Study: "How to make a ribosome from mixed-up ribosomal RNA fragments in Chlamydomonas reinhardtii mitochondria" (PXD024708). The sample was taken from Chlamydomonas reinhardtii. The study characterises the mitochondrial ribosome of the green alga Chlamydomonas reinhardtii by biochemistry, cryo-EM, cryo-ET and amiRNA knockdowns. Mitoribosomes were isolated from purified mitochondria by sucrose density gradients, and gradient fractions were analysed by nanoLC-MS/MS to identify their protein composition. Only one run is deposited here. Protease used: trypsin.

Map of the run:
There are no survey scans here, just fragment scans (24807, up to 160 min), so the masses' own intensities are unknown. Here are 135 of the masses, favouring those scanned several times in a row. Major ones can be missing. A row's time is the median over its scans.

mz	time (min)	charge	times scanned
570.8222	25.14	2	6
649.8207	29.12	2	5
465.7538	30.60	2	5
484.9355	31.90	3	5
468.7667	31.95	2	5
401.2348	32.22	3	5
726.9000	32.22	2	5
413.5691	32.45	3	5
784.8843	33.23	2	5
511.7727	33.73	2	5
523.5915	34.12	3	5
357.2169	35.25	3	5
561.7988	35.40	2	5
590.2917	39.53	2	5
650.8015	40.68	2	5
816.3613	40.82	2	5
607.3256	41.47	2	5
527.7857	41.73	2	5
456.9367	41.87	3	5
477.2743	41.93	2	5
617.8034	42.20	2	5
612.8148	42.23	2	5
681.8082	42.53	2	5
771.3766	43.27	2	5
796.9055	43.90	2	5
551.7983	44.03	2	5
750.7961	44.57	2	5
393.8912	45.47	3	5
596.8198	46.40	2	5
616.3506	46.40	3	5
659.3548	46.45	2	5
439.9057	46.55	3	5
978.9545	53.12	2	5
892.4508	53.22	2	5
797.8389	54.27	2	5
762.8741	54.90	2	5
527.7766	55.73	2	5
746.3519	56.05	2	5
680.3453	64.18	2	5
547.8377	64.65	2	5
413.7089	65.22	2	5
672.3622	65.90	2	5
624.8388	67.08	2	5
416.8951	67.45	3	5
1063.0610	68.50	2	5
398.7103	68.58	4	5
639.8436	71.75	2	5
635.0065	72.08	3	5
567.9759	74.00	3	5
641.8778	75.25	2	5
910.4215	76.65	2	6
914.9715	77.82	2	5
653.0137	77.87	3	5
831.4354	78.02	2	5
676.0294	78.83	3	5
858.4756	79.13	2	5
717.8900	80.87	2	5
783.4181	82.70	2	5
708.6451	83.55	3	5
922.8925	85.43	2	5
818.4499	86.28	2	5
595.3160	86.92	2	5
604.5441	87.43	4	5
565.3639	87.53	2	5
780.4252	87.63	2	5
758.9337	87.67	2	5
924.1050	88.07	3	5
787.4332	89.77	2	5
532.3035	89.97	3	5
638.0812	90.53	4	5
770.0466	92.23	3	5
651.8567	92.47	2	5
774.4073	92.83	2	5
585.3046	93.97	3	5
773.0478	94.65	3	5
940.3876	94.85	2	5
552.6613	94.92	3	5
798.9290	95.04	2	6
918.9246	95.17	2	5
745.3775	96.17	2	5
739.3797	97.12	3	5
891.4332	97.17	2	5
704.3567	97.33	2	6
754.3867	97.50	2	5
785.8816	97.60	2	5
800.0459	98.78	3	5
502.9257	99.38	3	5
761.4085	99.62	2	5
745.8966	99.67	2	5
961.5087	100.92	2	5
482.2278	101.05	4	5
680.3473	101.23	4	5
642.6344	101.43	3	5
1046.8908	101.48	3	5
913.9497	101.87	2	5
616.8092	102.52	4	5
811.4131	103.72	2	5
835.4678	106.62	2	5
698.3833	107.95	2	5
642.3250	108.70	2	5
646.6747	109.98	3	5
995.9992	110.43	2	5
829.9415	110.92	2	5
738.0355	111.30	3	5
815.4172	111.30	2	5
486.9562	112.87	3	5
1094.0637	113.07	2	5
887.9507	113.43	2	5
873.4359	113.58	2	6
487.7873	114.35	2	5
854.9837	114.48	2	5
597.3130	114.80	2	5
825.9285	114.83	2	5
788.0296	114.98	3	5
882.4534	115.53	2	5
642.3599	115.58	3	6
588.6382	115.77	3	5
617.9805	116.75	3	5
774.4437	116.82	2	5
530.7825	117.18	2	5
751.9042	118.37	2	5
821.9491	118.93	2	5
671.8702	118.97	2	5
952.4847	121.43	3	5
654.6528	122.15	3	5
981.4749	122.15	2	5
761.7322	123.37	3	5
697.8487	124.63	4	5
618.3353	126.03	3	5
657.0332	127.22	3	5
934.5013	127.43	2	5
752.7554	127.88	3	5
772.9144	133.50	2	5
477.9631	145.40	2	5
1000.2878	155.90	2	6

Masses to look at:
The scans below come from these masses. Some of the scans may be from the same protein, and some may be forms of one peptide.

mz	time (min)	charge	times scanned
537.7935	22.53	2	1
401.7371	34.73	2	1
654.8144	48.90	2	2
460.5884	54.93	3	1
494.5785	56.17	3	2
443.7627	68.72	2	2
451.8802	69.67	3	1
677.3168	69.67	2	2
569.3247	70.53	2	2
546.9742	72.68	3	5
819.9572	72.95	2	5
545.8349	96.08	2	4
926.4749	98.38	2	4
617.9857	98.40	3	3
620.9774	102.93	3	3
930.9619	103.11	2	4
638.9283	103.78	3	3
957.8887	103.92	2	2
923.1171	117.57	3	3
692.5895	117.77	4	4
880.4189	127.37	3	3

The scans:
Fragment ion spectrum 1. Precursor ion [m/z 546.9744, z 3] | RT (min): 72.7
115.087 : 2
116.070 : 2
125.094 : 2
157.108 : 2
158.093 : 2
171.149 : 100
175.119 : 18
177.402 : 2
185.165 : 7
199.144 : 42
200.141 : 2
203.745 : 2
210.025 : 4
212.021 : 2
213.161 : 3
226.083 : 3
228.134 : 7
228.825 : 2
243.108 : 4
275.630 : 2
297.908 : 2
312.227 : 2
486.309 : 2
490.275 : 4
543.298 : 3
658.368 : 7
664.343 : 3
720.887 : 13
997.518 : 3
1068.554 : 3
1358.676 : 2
Fragment ions:
| m/z | ion |
|---|---|
| 175.119 | y1 +R |
| 490.275 | y4 +PFA |
| 658.368 | y6 +PA |
| 543.298 | y10++ |
| 664.343 | y12++ +NQ |
| 720.887 | y13++ +L |
| 199.144 | b2 +VV |
| 312.227 | b3 +L |
| 157.108 | y1-H2O |
| 158.093 | y1-NH3 |
| 997.518 | y9-NH3 |
| 1068.554 | y10-NH3 |
| 171.149 | a2 |
| 185.165 | int VL-CO |
| 200.141 | int LN-CO |
| 213.161 | int VL |
| 228.134 | int LN |
| 243.108 | int NQ |
Ranked matches:
#1 VVLNQAAERPAPFAR (90%)
Source protein: Mitochondrial ribosomal protein L22 (CHLRE_05g242950v5, A0A2K3DSG6)

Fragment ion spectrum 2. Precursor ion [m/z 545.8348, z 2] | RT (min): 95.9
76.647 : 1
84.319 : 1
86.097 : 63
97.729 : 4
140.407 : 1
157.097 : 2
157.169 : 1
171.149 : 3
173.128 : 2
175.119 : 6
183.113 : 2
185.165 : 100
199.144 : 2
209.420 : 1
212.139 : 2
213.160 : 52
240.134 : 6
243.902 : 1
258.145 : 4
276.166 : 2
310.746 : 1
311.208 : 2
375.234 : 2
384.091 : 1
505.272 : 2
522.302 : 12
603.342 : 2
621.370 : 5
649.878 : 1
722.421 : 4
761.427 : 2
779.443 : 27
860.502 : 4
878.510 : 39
Fragment ions:
| m/z | ion |
|---|---|
| 175.119 | y1 +R |
| 276.166 | y2 +T |
| 375.234 | y3 +V |
| 522.302 | y4 +F |
| 621.370 | y5 +V |
| 722.421 | y6 +T |
| 779.443 | y7 +G |
| 878.510 | y8 +V |
| 213.160 | b2 +LV |
| 505.272 | y4-NH3 |
| 761.427 | y7-H2O |
| 860.502 | y8-H2O |
| 185.165 | a2 |
| 157.097 | int VG |
| 171.149 | int VV-CO |
| 199.144 | int VV |
| 240.134 | int VGT-H2O |
| 258.145 | int VGT |
| 86.097 | immonium L/I |
Ranked matches:
#1 LVVGTVFVTR (99%)
Source protein: Mitochondrial ribosomal protein L22 (CHLRE_05g242950v5, A0A2K3DSG6)

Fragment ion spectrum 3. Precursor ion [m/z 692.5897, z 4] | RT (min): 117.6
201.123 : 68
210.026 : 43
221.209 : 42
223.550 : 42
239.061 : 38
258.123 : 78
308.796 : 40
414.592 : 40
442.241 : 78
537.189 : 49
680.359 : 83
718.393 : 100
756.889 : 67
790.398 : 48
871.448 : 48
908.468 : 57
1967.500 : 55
Fragment ions:
| m/z | ion |
|---|---|
| 718.393 | y6 |
| 756.889 | y14++ |
| 442.241 | b4 |
Ranked matches:
#1 LAWAMGPGGGEEVGAAHLMDVPQSMKK (60%)
Source protein: Mitochondrial ribosomal protein L22 (CHLRE_05g242950v5, A0A2K3DSG6), if the peptide is right

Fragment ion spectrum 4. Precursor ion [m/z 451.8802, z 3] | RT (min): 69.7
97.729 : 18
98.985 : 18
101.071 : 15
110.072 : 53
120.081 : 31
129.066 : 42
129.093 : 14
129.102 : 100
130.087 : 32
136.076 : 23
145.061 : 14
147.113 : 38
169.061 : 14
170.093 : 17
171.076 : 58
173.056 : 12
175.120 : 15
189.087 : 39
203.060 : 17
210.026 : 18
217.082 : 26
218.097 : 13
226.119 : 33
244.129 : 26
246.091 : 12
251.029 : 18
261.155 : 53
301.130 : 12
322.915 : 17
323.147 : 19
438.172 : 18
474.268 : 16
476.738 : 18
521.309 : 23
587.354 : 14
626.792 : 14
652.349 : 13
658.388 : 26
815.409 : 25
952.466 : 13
Fragment ions:
| m/z | ion |
|---|---|
| 147.113 | y1 +K |
| 261.155 | y2 +N |
| 521.309 | y4 +FL |
| 652.349 | y5 +M |
| 815.409 | y6 +Y |
| 952.466 | y7 +H |
| 476.738 | y7++ |
| 626.792 | y10++ +DGQ |
| 217.082 | b2 +TD |
| 129.102 | y1-H2O |
| 130.087 | y1-NH3 |
| 244.129 | y2-NH3 |
| 189.087 | a2 |
| 145.061 | int DG-CO |
| 173.056 | int DG |
| 301.130 | int HY |
| 323.147 | int GQH |
| 438.172 | int DGQH |
| 101.071 | immonium Q |
| 110.072 | immonium H |
| 120.081 | immonium F |
| 136.076 | immonium Y |
Ranked matches:
#1 TDGQHYMFLNK (99%)
Source protein: Large ribosomal subunit protein eL24-related N-terminal domain-containing protein (CHLRE_09g391097v5, A0A2K3DE61)

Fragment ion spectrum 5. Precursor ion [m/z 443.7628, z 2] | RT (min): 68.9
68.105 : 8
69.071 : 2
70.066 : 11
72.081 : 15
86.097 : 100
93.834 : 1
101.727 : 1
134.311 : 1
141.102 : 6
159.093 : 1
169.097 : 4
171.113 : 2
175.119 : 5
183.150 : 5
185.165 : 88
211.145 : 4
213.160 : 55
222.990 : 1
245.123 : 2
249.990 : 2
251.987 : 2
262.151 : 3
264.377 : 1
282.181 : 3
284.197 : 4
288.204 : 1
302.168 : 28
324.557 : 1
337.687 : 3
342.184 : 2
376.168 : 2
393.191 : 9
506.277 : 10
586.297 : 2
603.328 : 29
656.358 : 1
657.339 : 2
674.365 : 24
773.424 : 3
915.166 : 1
Fragment ions:
| m/z | ion |
|---|---|
| 175.119 | y1 +R |
| 262.151 | y2 +S |
| 393.191 | y3 +M |
| 506.277 | y4 +L |
| 603.328 | y5 +P |
| 302.168 | y5++ |
| 674.365 | y6 +A |
| 337.687 | y6++ |
| 213.160 | b2 +IV |
| 284.197 | b3 +A |
| 245.123 | y2-NH3 |
| 376.168 | y3-NH3 |
| 586.297 | y5-NH3 |
| 656.358 | y6-H2O |
| 657.339 | y6-NH3 |
| 185.165 | a2 |
| 141.102 | int AP-CO |
| 169.097 | int AP |
| 171.113 | int VA |
| 183.150 | int PL-CO |
| 211.145 | int PL |
| 282.181 | int APL |
| 342.184 | int PLM |
| 70.066 | immonium P |
| 72.081 | immonium V |
| 86.097 | immonium L/I |
Ranked matches:
#1 IVAPLMSR (99%)
Source protein: Mitochondrial ribosomal protein L22 (CHLRE_05g242950v5, A0A2K3DSG6)

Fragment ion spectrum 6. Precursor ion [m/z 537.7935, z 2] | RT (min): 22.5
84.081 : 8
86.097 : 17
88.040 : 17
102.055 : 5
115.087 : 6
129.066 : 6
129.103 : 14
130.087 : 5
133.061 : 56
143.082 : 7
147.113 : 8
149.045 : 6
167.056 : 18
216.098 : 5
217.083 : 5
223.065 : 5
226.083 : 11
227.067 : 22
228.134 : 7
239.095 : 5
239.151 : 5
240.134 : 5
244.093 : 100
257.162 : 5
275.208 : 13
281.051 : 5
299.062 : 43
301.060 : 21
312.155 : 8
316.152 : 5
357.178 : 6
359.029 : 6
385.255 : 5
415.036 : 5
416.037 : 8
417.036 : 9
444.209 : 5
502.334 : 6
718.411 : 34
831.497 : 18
Fragment ions:
| m/z | ion |
|---|---|
| 147.113 | y1 +K |
| 275.208 | y2 +K |
| 502.334 | y4 +VQ |
| 718.411 | y6 +SE |
| 831.497 | y7 +I |
| 244.093 | b2 +DQ |
| 357.178 | b3 +I |
| 444.209 | b4 +S |
| 129.103 | y1-H2O |
| 130.087 | y1-NH3 |
| 385.255 | y3-H2O |
| 226.083 | b2-H2O |
| 227.067 | b2-NH3 |
| 88.040 | a1 |
| 216.098 | a2 |
| 217.083 | int SE |
| 228.134 | int VQ |
| 257.162 | int QK |
| 316.152 | int SEV |
| 84.081 | immonium K-NH3 |
| 86.097 | immonium L/I |
| 102.055 | immonium E |
Ranked matches:
#1 DQISEVQKK (99%)
Source protein: Large ribosomal subunit protein eL24-related N-terminal domain-containing protein (CHLRE_09g391097v5, A0A2K3DE61)

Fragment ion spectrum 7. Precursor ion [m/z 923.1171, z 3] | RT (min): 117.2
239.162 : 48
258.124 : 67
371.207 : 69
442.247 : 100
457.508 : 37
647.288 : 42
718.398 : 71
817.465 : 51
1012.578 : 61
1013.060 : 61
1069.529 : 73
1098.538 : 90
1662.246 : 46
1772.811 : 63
Fragment ions:
| m/z | ion |
|---|---|
| 718.398 | y6 |
| 817.465 | y7 +V |
| 1069.529 | y21++ |
| 371.207 | b3 +LAW |
| 442.247 | b4 +A |
| 258.124 | int AW |
Ranked matches:
#1 LAWAMGPGGGEEVGAAHLMDVPQSMKK (60%)
Source protein: Mitochondrial ribosomal protein L22 (CHLRE_05g242950v5, A0A2K3DSG6), if the peptide is right

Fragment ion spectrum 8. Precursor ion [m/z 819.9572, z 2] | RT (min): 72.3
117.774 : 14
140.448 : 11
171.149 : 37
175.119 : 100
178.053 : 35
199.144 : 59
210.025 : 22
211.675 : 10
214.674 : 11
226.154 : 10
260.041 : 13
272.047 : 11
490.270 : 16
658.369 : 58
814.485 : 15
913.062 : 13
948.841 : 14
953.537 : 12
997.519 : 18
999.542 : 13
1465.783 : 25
Same neutral mass as scan 1, in a different charge state and at about the same time. Recurring here: scan 1's b2, y1, y4 and y6.
Fragment ions:
| m/z | ion |
|---|---|
| 175.119 | y1 +R |
| 490.270 | y4 +PFA |
| 658.369 | y6 +PA |
| 199.144 | b2 +VV |
| 997.519 | y9-NH3 |
| 171.149 | a2 |
Ranked matches:
#1 VVLNQAAERPAPFAR (90%)
Source protein: Mitochondrial ribosomal protein L22 (CHLRE_05g242950v5, A0A2K3DSG6)

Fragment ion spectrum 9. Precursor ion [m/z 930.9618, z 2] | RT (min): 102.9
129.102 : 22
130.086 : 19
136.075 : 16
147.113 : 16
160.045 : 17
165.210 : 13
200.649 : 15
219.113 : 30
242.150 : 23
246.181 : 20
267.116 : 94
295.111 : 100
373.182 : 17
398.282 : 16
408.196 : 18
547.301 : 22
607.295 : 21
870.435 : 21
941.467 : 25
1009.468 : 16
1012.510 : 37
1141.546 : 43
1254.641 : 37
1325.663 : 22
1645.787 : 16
Fragment ions:
| m/z | ion |
|---|---|
| 147.113 | y1 +K |
| 246.181 | y2 +V |
| 547.301 | y5 +ATE |
| 870.435 | y8 +HAD |
| 941.467 | y9 +A |
| 1012.510 | y10 +A |
| 1141.546 | y11 +E |
| 1254.641 | y12 +L |
| 1325.663 | y13 +A |
| 295.111 | b2 +YM |
| 408.196 | b3 +L |
| 607.295 | b5 +QA |
| 129.102 | y1-H2O |
| 130.086 | y1-NH3 |
| 267.116 | a2 |
| 242.150 | int LQ |
| 136.075 | immonium Y |
Ranked matches:
#1 YMLQALEAAHADATEVK (99%)
Source protein: Mitochondrial ribosomal protein L22 (CHLRE_05g242950v5, A0A2K3DSG6)

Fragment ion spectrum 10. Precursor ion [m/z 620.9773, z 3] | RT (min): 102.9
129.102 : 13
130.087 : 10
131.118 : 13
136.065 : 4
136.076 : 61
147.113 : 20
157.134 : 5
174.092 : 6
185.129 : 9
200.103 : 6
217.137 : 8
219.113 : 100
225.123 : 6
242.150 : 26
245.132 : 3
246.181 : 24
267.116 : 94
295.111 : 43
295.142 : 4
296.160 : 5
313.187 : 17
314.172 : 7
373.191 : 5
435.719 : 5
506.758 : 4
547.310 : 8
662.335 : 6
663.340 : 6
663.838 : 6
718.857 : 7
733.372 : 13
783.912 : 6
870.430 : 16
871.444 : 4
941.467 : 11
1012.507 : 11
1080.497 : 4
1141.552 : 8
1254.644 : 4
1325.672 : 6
The same neutral mass as scan 9, in a different charge state and at about the same time. The peaks in common include that scan's y2, y5, y8, y9, y10, y11, y12 and y13.
Fragment ions:
| m/z | ion |
|---|---|
| 147.113 | y1 +K |
| 246.181 | y2 +V |
| 547.310 | y5 +ATE |
| 662.335 | y6 +D |
| 733.372 | y7 +A |
| 870.430 | y8 +H |
| 435.719 | y8++ |
| 941.467 | y9 +A |
| 1012.507 | y10 +A |
| 506.758 | y10++ |
| 1141.552 | y11 +E |
| 1254.644 | y12 +L |
| 1325.672 | y13 +A |
| 663.340 | y13++ |
| 783.912 | y15++ +LQ |
| 295.111 | b2 +YM |
| 129.102 | y1-H2O |
| 130.087 | y1-NH3 |
| 718.857 | y14-NH3++ |
| 267.116 | a2 |
| 157.134 | int AL-CO |
| 185.129 | int AL |
| 200.103 | int QA |
| 217.137 | int ML-CO |
| 242.150 | int LQ |
| 245.132 | int ML |
| 296.160 | int ALE-H2O |
| 313.187 | int LQA |
| 314.172 | int ALE |
| 373.191 | int MLQ |
| 136.076 | immonium Y |
| 663.838 | y13++ isotope |
Ranked matches:
#1 YMLQALEAAHADATEVK (99%)
Source protein: Mitochondrial ribosomal protein L22 (CHLRE_05g242950v5, A0A2K3DSG6)

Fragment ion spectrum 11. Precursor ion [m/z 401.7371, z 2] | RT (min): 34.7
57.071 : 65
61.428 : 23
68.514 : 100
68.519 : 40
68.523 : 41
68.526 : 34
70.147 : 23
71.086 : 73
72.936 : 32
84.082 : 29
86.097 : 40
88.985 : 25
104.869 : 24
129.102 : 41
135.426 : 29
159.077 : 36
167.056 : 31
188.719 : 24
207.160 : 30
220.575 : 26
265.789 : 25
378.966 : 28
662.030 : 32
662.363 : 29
Fragment ions: no ion series assigned
Ranked matches: unknown

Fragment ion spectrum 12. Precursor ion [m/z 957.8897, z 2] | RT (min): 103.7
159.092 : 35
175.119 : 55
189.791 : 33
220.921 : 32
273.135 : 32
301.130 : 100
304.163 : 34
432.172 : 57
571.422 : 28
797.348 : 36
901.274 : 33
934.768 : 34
Fragment ions:
| m/z | ion |
|---|---|
| 175.119 | y1 +R |
| 304.163 | y2 +E |
| 301.130 | b2 +NW |
| 432.172 | b3 +M |
| 273.135 | a2 |
| 159.092 | immonium W |
Ranked matches:
#1 NWMWYDADDEREER (90%)
Source protein: Mitochondrial ribosomal protein L22 (CHLRE_05g242950v5, A0A2K3DSG6)

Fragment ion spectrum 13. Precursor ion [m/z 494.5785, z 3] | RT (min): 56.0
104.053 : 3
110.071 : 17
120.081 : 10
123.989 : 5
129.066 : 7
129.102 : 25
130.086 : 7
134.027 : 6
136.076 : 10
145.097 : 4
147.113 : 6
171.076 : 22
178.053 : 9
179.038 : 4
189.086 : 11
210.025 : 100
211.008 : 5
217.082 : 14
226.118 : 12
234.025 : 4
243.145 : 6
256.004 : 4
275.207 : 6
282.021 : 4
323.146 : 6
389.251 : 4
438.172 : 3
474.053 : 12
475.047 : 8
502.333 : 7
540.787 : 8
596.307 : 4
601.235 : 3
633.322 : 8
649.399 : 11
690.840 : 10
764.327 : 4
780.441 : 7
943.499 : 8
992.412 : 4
Against scan 4, this peptide measures about 128.09 Da heavier. Recurring here: that scan's b2 and y1. Moved by the same mass, divided by the ion's charge: that scan's y2 to 389.251 (y3 here), y4 to 649.399 (y5 here), y5 to 780.441 (y6 here), y6 to 943.499 (y7 here), y7++ to 540.787 (y8++ here).
Fragment ions:
| m/z | ion |
|---|---|
| 147.113 | y1 +K |
| 275.207 | y2 +K |
| 389.251 | y3 +N |
| 502.333 | y4 +L |
| 649.399 | y5 +F |
| 780.441 | y6 +M |
| 943.499 | y7 +Y |
| 540.787 | y8++ +H |
| 633.322 | y10++ +GQ |
| 690.840 | y11++ +D |
| 217.082 | b2 +TD |
| 129.102 | y1-H2O |
| 130.086 | y1-NH3 |
| 596.307 | y9-NH3++ |
| 189.086 | a2 |
| 323.146 | int GQH |
| 438.172 | int DGQH |
| 104.053 | immonium M |
| 110.071 | immonium H |
| 120.081 | immonium F |
| 136.076 | immonium Y |
Ranked matches:
#1 TDGQHYMFLNKK (99%)
Source protein: Large ribosomal subunit protein eL24-related N-terminal domain-containing protein (CHLRE_09g391097v5, A0A2K3DE61)

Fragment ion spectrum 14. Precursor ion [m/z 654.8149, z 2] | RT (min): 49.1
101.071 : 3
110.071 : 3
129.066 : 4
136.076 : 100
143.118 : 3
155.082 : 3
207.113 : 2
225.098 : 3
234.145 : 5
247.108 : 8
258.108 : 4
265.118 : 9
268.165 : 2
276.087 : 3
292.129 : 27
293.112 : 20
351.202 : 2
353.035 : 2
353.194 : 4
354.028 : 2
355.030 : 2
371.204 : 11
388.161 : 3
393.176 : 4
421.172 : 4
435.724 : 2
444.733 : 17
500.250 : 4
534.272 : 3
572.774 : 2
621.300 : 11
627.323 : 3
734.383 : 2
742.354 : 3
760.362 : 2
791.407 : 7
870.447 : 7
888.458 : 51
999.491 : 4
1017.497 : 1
Fragment ions:
| m/z | ion |
|---|---|
| 234.145 | y2 +SK |
| 371.204 | y3 +H |
| 534.272 | y4 +Y |
| 621.300 | y5 +S |
| 734.383 | y6 +I |
| 791.407 | y7 +G |
| 888.458 | y8 +P |
| 444.733 | y8++ |
| 1017.497 | y9 +E |
| 129.066 | b2 +GA |
| 292.129 | b3 +Y |
| 421.172 | b4 +E |
| 353.194 | y3-H2O |
| 870.447 | y8-H2O |
| 435.724 | y8-H2O++ |
| 999.491 | y9-H2O |
| 500.250 | y9-H2O++ |
| 101.071 | a2 |
| 393.176 | a4 |
| 155.082 | int PG |
| 225.098 | int HS |
| 265.118 | int YE-CO |
| 268.165 | int PGI |
| 293.112 | int YE |
| 388.161 | int SYH |
| 110.071 | immonium H |
| 136.076 | immonium Y |
Ranked matches:
#1 GAYEPGISYHSK (99%)
Source protein: Mitochondrial ribosomal protein L22 (CHLRE_05g242950v5, A0A2K3DSG6)

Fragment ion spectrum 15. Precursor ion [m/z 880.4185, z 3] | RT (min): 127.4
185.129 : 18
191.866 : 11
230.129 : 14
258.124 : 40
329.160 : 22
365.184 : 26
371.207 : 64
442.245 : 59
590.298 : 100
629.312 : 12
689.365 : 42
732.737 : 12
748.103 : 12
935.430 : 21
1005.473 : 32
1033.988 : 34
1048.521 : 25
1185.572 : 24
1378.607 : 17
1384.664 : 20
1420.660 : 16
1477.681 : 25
Fragment ions:
| m/z | ion |
|---|---|
| 365.184 | y3 +SMK |
| 590.298 | y5 +PQ |
| 689.365 | y6 +V |
| 935.430 | y8 +MD |
| 1048.521 | y9 +L |
| 1185.572 | y10 +H |
| 1384.664 | y13 +GAA |
| 1005.473 | y20++ |
| 1033.988 | y21++ +G |
| 185.129 | b2 +LA |
| 371.207 | b3 +W |
| 442.245 | b4 +A |
| 230.129 | int AW-CO |
| 258.124 | int AW |
| 329.160 | int AWA |
Ranked matches:
#1 LAWAMGPGGGEEVGAAHLMDVPQSMK (90%)
Source protein: Mitochondrial ribosomal protein L22 (CHLRE_05g242950v5, A0A2K3DSG6)

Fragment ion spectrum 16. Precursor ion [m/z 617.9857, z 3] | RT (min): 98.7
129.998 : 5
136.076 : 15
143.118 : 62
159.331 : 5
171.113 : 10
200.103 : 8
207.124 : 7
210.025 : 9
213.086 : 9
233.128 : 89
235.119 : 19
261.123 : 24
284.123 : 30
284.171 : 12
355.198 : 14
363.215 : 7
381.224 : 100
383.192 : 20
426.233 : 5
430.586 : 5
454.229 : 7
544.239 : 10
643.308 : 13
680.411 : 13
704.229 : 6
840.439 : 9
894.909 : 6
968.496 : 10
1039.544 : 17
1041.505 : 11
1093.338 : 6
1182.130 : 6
Fragment ions:
| m/z | ion |
|---|---|
| 284.171 | y2 +HK |
| 381.224 | y3 +P |
| 680.411 | y6 +SLV |
| 840.439 | y7 +C[Carbamidomethyl] |
| 968.496 | y8 +Q |
| 1039.544 | y9 +A |
| 171.113 | b2 +GL |
| 643.308 | b6 |
| 363.215 | y3-H2O |
| 143.118 | a2 |
| 200.103 | int AQ |
| 207.124 | int PH-CO |
| 213.086 | int PD |
| 233.128 | int PY-CO |
| 235.119 | int PH |
| 261.123 | int PY |
| 284.123 | int PDA |
| 383.192 | int PDAV |
| 454.229 | int PDAVA |
| 544.239 | int PYPDA |
| 136.076 | immonium Y |
Ranked matches:
#1 GLPYPDAVAQC[Carbamidomethyl]SLVPHK (99%)
Source protein: Mitochondrial ribosomal protein L22 (CHLRE_05g242950v5, A0A2K3DSG6)

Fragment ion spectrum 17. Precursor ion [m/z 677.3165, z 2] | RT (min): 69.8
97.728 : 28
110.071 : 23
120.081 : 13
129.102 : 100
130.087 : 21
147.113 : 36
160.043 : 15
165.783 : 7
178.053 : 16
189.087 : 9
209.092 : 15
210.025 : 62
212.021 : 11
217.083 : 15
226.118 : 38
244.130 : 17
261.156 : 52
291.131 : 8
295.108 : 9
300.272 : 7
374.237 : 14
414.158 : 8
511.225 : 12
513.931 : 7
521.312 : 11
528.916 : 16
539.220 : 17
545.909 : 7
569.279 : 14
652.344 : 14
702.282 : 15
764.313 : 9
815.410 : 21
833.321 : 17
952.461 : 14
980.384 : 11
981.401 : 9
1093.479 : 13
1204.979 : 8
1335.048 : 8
Same neutral mass as scan 4, at another charge and at about the same time. The peaks in common include scan 4's b2, y1, y2, y4, y5, y6 and y7.
Fragment ions:
| m/z | ion |
|---|---|
| 147.113 | y1 +K |
| 261.156 | y2 +N |
| 374.237 | y3 +L |
| 521.312 | y4 +F |
| 652.344 | y5 +M |
| 815.410 | y6 +Y |
| 952.461 | y7 +H |
| 569.279 | y9++ +GQ |
| 217.083 | b2 +TD |
| 539.220 | b5 +GQH |
| 702.282 | b6 +Y |
| 833.321 | b7 +M |
| 980.384 | b8 +F |
| 1093.479 | b9 +L |
| 129.102 | y1-H2O |
| 130.087 | y1-NH3 |
| 244.130 | y2-NH3 |
| 189.087 | a2 |
| 511.225 | a5 |
| 295.108 | int YM |
| 110.071 | immonium H |
| 120.081 | immonium F |
Ranked matches:
#1 TDGQHYMFLNK (99%)
Source protein: Large ribosomal subunit protein eL24-related N-terminal domain-containing protein (CHLRE_09g391097v5, A0A2K3DE61)

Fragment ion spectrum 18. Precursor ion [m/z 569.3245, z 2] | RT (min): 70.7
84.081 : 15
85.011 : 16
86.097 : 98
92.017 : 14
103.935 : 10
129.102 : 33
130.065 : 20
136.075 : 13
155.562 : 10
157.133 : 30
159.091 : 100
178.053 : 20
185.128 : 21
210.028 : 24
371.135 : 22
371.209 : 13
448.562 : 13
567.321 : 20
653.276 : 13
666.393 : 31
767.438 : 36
Fragment ions:
| m/z | ion |
|---|---|
| 567.321 | y4 |
| 666.393 | y5 +V |
| 767.438 | y6 +T |
| 185.128 | b2 +LA |
| 371.209 | b3 +W |
| 129.102 | y1-H2O |
| 157.133 | a2 |
| 84.081 | immonium K-NH3 |
| 86.097 | immonium L/I |
| 136.075 | immonium Y |
| 159.091 | immonium W |
Ranked matches:
#1 LAWTVTYRK (99%)
Source protein: Large ribosomal subunit protein eL24-related N-terminal domain-containing protein (CHLRE_09g391097v5, A0A2K3DE61)

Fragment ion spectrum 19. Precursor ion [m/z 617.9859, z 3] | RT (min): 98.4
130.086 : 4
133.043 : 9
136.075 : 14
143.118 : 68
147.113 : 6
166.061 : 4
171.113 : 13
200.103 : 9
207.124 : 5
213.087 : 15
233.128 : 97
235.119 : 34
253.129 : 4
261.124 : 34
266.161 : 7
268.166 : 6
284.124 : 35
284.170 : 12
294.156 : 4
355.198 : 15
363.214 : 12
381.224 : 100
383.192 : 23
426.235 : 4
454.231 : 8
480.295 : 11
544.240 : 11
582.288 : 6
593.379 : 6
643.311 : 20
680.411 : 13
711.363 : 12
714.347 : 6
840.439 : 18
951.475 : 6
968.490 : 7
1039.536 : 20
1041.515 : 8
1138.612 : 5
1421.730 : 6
The same precursor as scan 16 and at about the same time. Shared peaks include scan 16's b2, b6, y2, y3, y6, y7, y8 and y9.
Fragment ions:
| m/z | ion |
|---|---|
| 147.113 | y1 +K |
| 284.170 | y2 +H |
| 381.224 | y3 +P |
| 480.295 | y4 +V |
| 593.379 | y5 +L |
| 680.411 | y6 +S |
| 840.439 | y7 +C[Carbamidomethyl] |
| 968.490 | y8 +Q |
| 1039.536 | y9 +A |
| 1138.612 | y10 +V |
| 1421.730 | y13 +PDA |
| 711.363 | y13++ |
| 171.113 | b2 +GL |
| 268.166 | b3 +P |
| 643.311 | b6 +YPD |
| 714.347 | b7 +A |
| 130.086 | y1-NH3 |
| 266.161 | y2-H2O |
| 363.214 | y3-H2O |
| 951.475 | y8-NH3 |
| 143.118 | a2 |
| 200.103 | int AQ |
| 207.124 | int PH-CO |
| 213.087 | int PD |
| 233.128 | int PY-CO |
| 235.119 | int PH |
| 261.124 | int PY |
| 284.124 | int PDA |
| 383.192 | int PDAV |
| 454.231 | int PDAVA |
| 544.240 | int PYPDA |
| 582.288 | int PDAVAQ |
| 133.043 | immonium C(cam) |
| 136.075 | immonium Y |
Ranked matches:
#1 GLPYPDAVAQC[Carbamidomethyl]SLVPHK (99%)
Source protein: Mitochondrial ribosomal protein L22 (CHLRE_05g242950v5, A0A2K3DSG6)

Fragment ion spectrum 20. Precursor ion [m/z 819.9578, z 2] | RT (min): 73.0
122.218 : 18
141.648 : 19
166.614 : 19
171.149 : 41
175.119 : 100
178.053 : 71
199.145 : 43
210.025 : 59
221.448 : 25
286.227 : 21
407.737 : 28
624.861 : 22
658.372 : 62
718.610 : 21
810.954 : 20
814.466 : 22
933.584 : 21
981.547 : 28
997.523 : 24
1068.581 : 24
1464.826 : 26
The same neutral mass as scan 1, in a different charge state and at about the same time. Recurring here: scan 1's b2, y1 and y6.
Fragment ions:
| m/z | ion |
|---|---|
| 175.119 | y1 +R |
| 658.372 | y6 |
| 814.466 | y7 +R |
| 407.737 | y7++ |
| 199.145 | b2 +VV |
| 981.547 | b9 |
| 997.523 | y9-NH3 |
| 171.149 | a2 |
| 810.954 | precursor-H2O++ |
Ranked matches:
#1 VVLNQAAERPAPFAR (90%)
Source protein: Mitochondrial ribosomal protein L22 (CHLRE_05g242950v5, A0A2K3DSG6)

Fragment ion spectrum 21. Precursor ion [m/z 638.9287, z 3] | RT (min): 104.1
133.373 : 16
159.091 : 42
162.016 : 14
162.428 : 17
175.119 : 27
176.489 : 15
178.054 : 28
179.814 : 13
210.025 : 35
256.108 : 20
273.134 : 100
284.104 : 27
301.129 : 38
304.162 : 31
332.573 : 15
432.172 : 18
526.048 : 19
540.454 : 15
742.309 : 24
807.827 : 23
Same neutral mass as scan 12, in a different charge state and at about the same time. Shared peaks include scan 12's b2, b3, y1 and y2.
Fragment ions:
| m/z | ion |
|---|---|
| 175.119 | y1 +R |
| 304.162 | y2 +E |
| 742.309 | y11++ |
| 807.827 | y12++ +M |
| 301.129 | b2 +NW |
| 432.172 | b3 +M |
| 284.104 | b2-NH3 |
| 273.134 | a2 |
| 159.091 | immonium W |
Ranked matches:
#1 NWMWYDADDEREER (90%)
Source protein: Mitochondrial ribosomal protein L22 (CHLRE_05g242950v5, A0A2K3DSG6)

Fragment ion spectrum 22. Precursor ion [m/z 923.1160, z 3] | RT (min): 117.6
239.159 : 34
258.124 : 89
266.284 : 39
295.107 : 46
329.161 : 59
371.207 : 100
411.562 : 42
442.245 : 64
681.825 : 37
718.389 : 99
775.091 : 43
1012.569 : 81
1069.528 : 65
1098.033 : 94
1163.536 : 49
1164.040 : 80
Against scan 15, this peptide measures about 128.09 Da heavier. The peaks in common include scan 15's b3 and b4. Moved by the same mass, divided by the ion's charge: scan 15's y5 to 718.389 (y6 here), y20++ to 1069.528 (y21++ here), y21++ to 1098.033 (y22++ here).
Fragment ions:
| m/z | ion |
|---|---|
| 718.389 | y6 |
| 1069.528 | y21++ |
| 1098.033 | y22++ +G |
| 1163.536 | y23++ +M |
| 371.207 | b3 +LAW |
| 442.245 | b4 +A |
| 258.124 | int AW |
| 329.161 | int AWA |
| 1164.040 | y23++ isotope |
Ranked matches:
#1 LAWAMGPGGGEEVGAAHLMDVPQSMKK (60%)
Source protein: Mitochondrial ribosomal protein L22 (CHLRE_05g242950v5, A0A2K3DSG6), if the peptide is right

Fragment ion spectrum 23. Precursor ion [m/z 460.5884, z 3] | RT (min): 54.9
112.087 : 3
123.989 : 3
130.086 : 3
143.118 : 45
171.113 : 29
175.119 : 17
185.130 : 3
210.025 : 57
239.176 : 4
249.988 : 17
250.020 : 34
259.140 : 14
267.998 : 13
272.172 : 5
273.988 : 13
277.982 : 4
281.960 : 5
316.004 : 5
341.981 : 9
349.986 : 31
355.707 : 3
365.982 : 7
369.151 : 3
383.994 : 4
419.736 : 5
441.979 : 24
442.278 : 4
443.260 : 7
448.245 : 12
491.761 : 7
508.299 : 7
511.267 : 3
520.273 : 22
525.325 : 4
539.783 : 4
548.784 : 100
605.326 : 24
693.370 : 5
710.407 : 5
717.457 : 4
Fragment ions:
| m/z | ion |
|---|---|
| 175.119 | y1 +R |
| 272.172 | y2 +P |
| 525.325 | y4 +PR |
| 710.407 | y7 +GGA |
| 355.707 | y7++ |
| 419.736 | y9++ +GA |
| 448.245 | y10++ +G |
| 491.761 | y11++ +S |
| 520.273 | y12++ +G |
| 548.784 | y13++ +G |
| 605.326 | y14++ +L |
| 171.113 | b2 +GL |
| 508.299 | y4-NH3 |
| 511.267 | y12-H2O++ |
| 539.783 | y13-H2O++ |
| 143.118 | a2 |
| 112.087 | immonium R-NH3 |
Ranked matches:
#1 GLLGGSGGAGGAPRPR (99%)
Source protein: Mitochondrial ribosomal protein L22 (CHLRE_05g242950v5, A0A2K3DSG6)

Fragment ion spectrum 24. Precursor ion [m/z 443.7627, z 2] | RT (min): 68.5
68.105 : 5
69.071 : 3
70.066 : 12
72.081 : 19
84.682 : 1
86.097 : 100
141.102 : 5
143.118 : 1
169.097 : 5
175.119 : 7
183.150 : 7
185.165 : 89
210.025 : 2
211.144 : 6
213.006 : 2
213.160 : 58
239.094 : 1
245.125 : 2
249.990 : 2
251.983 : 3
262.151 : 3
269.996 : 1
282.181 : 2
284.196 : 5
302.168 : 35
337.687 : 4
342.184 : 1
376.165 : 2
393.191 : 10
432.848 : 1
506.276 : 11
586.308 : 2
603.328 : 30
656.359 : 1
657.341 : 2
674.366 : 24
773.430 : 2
Same precursor as scan 5 and at about the same time. The peaks in common include that scan's y1, y2, y3, y4, y5, y5++, y6 and y6++.
Fragment ions:
| m/z | ion |
|---|---|
| 175.119 | y1 +R |
| 262.151 | y2 +S |
| 393.191 | y3 +M |
| 506.276 | y4 +L |
| 603.328 | y5 +P |
| 302.168 | y5++ |
| 674.366 | y6 +A |
| 337.687 | y6++ |
| 773.430 | y7 +V |
| 213.160 | b2 +IV |
| 284.196 | b3 +A |
| 245.125 | y2-NH3 |
| 376.165 | y3-NH3 |
| 656.359 | y6-H2O |
| 657.341 | y6-NH3 |
| 185.165 | a2 |
| 141.102 | int AP-CO |
| 169.097 | int AP |
| 183.150 | int PL-CO |
| 211.144 | int PL |
| 282.181 | int APL |
| 342.184 | int PLM |
| 70.066 | immonium P |
| 72.081 | immonium V |
| 86.097 | immonium L/I |
Ranked matches:
#1 IVAPLMSR (99%)
Source protein: Mitochondrial ribosomal protein L22 (CHLRE_05g242950v5, A0A2K3DSG6)

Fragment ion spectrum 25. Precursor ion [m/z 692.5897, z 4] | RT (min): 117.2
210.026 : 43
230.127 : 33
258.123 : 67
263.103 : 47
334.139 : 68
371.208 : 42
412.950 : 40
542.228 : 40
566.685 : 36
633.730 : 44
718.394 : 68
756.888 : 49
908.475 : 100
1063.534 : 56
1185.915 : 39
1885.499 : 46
Compared with scan 15, the neutral mass is about 128.10 Da heavier. Recurring here: scan 15's b3. Moved by the same mass: that scan's y5 to 718.394 (y6 here), y8 to 1063.534 (y9 here).
Fragment ions:
| m/z | ion |
|---|---|
| 718.394 | y6 |
| 1063.534 | y9 +MDV |
| 756.888 | y14++ |
| 371.208 | b3 +LAW |
Ranked matches:
#1 LAWAMGPGGGEEVGAAHLMDVPQSMKK (60%)
Source protein: Mitochondrial ribosomal protein L22 (CHLRE_05g242950v5, A0A2K3DSG6), if the peptide is right

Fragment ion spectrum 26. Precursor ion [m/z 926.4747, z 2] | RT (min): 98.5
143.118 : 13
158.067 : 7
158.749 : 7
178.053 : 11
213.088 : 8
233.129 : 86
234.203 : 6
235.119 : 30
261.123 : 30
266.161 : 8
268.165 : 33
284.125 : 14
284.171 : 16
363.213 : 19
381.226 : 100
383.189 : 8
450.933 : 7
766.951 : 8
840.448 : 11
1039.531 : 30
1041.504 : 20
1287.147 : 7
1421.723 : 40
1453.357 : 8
The same neutral mass as scan 16, in a different charge state and at about the same time. Recurring here: scan 16's y2, y3, y7 and y9.
Fragment ions:
| m/z | ion |
|---|---|
| 284.171 | y2 +HK |
| 381.226 | y3 +P |
| 840.448 | y7 |
| 1039.531 | y9 +AQ |
| 1421.723 | y13 |
| 268.165 | b3 +GLP |
| 266.161 | y2-H2O |
| 363.213 | y3-H2O |
| 143.118 | a2 |
| 213.088 | int PD |
| 233.129 | int PY-CO |
| 235.119 | int PH |
| 261.123 | int PY |
| 284.125 | int PDA |
Ranked matches:
#1 GLPYPDAVAQC[Carbamidomethyl]SLVPHK (90%)
Source protein: Mitochondrial ribosomal protein L22 (CHLRE_05g242950v5, A0A2K3DSG6)

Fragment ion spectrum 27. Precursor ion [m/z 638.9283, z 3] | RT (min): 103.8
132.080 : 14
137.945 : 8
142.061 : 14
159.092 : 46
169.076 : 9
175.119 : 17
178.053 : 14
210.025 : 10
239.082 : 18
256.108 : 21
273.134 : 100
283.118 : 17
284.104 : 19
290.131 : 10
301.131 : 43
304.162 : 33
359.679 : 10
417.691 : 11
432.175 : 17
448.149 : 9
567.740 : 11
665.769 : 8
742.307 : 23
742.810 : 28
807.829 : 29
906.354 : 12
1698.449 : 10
The same precursor as scan 21 and at about the same time. The peaks in common include scan 21's b2, b3, y1, y2, y11++ and y12++.
Fragment ions:
| m/z | ion |
|---|---|
| 175.119 | y1 +R |
| 304.162 | y2 +E |
| 359.679 | y5++ +ERE |
| 567.740 | y9++ |
| 742.307 | y11++ +WY |
| 807.829 | y12++ +M |
| 301.131 | b2 +NW |
| 432.175 | b3 +M |
| 283.118 | b2-H2O |
| 284.104 | b2-NH3 |
| 273.134 | a2 |
| 159.092 | immonium W |
| 742.810 | y11++ isotope |
Ranked matches:
#1 NWMWYDADDEREER (90%)
Source protein: Mitochondrial ribosomal protein L22 (CHLRE_05g242950v5, A0A2K3DSG6)

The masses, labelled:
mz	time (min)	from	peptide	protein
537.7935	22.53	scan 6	DQISEVQKK	Large ribosomal subunit protein eL24-related N-terminal domain-containing protein (A0A2K3DE61)
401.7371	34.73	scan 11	unlabelled	-
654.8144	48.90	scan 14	GAYEPGISYHSK	Mitochondrial ribosomal protein L22 (A0A2K3DSG6)
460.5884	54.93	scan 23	GLLGGSGGAGGAPRPR	Mitochondrial ribosomal protein L22 (A0A2K3DSG6)
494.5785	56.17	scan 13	TDGQHYMFLNKK	Large ribosomal subunit protein eL24-related N-terminal domain-containing protein (A0A2K3DE61)
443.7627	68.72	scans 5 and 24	IVAPLMSR	Mitochondrial ribosomal protein L22 (A0A2K3DSG6)
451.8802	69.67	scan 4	TDGQHYMFLNK	Large ribosomal subunit protein eL24-related N-terminal domain-containing protein (A0A2K3DE61)
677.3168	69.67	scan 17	TDGQHYMFLNK	Large ribosomal subunit protein eL24-related N-terminal domain-containing protein (A0A2K3DE61)
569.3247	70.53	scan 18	LAWTVTYRK	Large ribosomal subunit protein eL24-related N-terminal domain-containing protein (A0A2K3DE61)
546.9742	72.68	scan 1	VVLNQAAERPAPFAR	Mitochondrial ribosomal protein L22 (A0A2K3DSG6)
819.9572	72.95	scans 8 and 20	VVLNQAAERPAPFAR	Mitochondrial ribosomal protein L22 (A0A2K3DSG6)
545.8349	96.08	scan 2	LVVGTVFVTR	Mitochondrial ribosomal protein L22 (A0A2K3DSG6)
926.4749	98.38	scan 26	GLPYPDAVAQC[Carbamidomethyl]SLVPHK	Mitochondrial ribosomal protein L22 (A0A2K3DSG6)
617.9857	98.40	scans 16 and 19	GLPYPDAVAQC[Carbamidomethyl]SLVPHK	Mitochondrial ribosomal protein L22 (A0A2K3DSG6)
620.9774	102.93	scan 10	YMLQALEAAHADATEVK	Mitochondrial ribosomal protein L22 (A0A2K3DSG6)
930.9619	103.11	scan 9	YMLQALEAAHADATEVK	Mitochondrial ribosomal protein L22 (A0A2K3DSG6)
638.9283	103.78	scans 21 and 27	NWMWYDADDEREER	Mitochondrial ribosomal protein L22 (A0A2K3DSG6)
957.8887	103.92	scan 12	NWMWYDADDEREER	Mitochondrial ribosomal protein L22 (A0A2K3DSG6)
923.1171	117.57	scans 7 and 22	LAWAMGPGGGEEVGAAHLMDVPQSMKK (uncertain)	Mitochondrial ribosomal protein L22 (A0A2K3DSG6), if the peptide is right
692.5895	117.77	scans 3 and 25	LAWAMGPGGGEEVGAAHLMDVPQSMKK (uncertain)	Mitochondrial ribosomal protein L22 (A0A2K3DSG6), if the peptide is right
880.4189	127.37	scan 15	LAWAMGPGGGEEVGAAHLMDVPQSMK	Mitochondrial ribosomal protein L22 (A0A2K3DSG6)

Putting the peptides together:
- Scans 1, 2, 5, 8, 9, 10, 12, 14, 15, 16, 19, 20, 21, 23, 24, 26 and 27: 9 peptides of Mitochondrial ribosomal protein L22 (CHLRE_05g242950v5, A0A2K3DSG6). These scans cover residues 196-209, 216-241, 252-268, 272-288, 295-316, 331-353 and 355-370 of its 377 residues. Scans 3, 7, 22 and 25 may belong here too.
- Scans 4, 6, 13, 17 and 18: 4 peptides of Large ribosomal subunit protein eL24-related N-terminal domain-containing protein (CHLRE_09g391097v5, A0A2K3DE61). These scans cover residues 50-61, 75-83 and 88-96 of its 173 residues.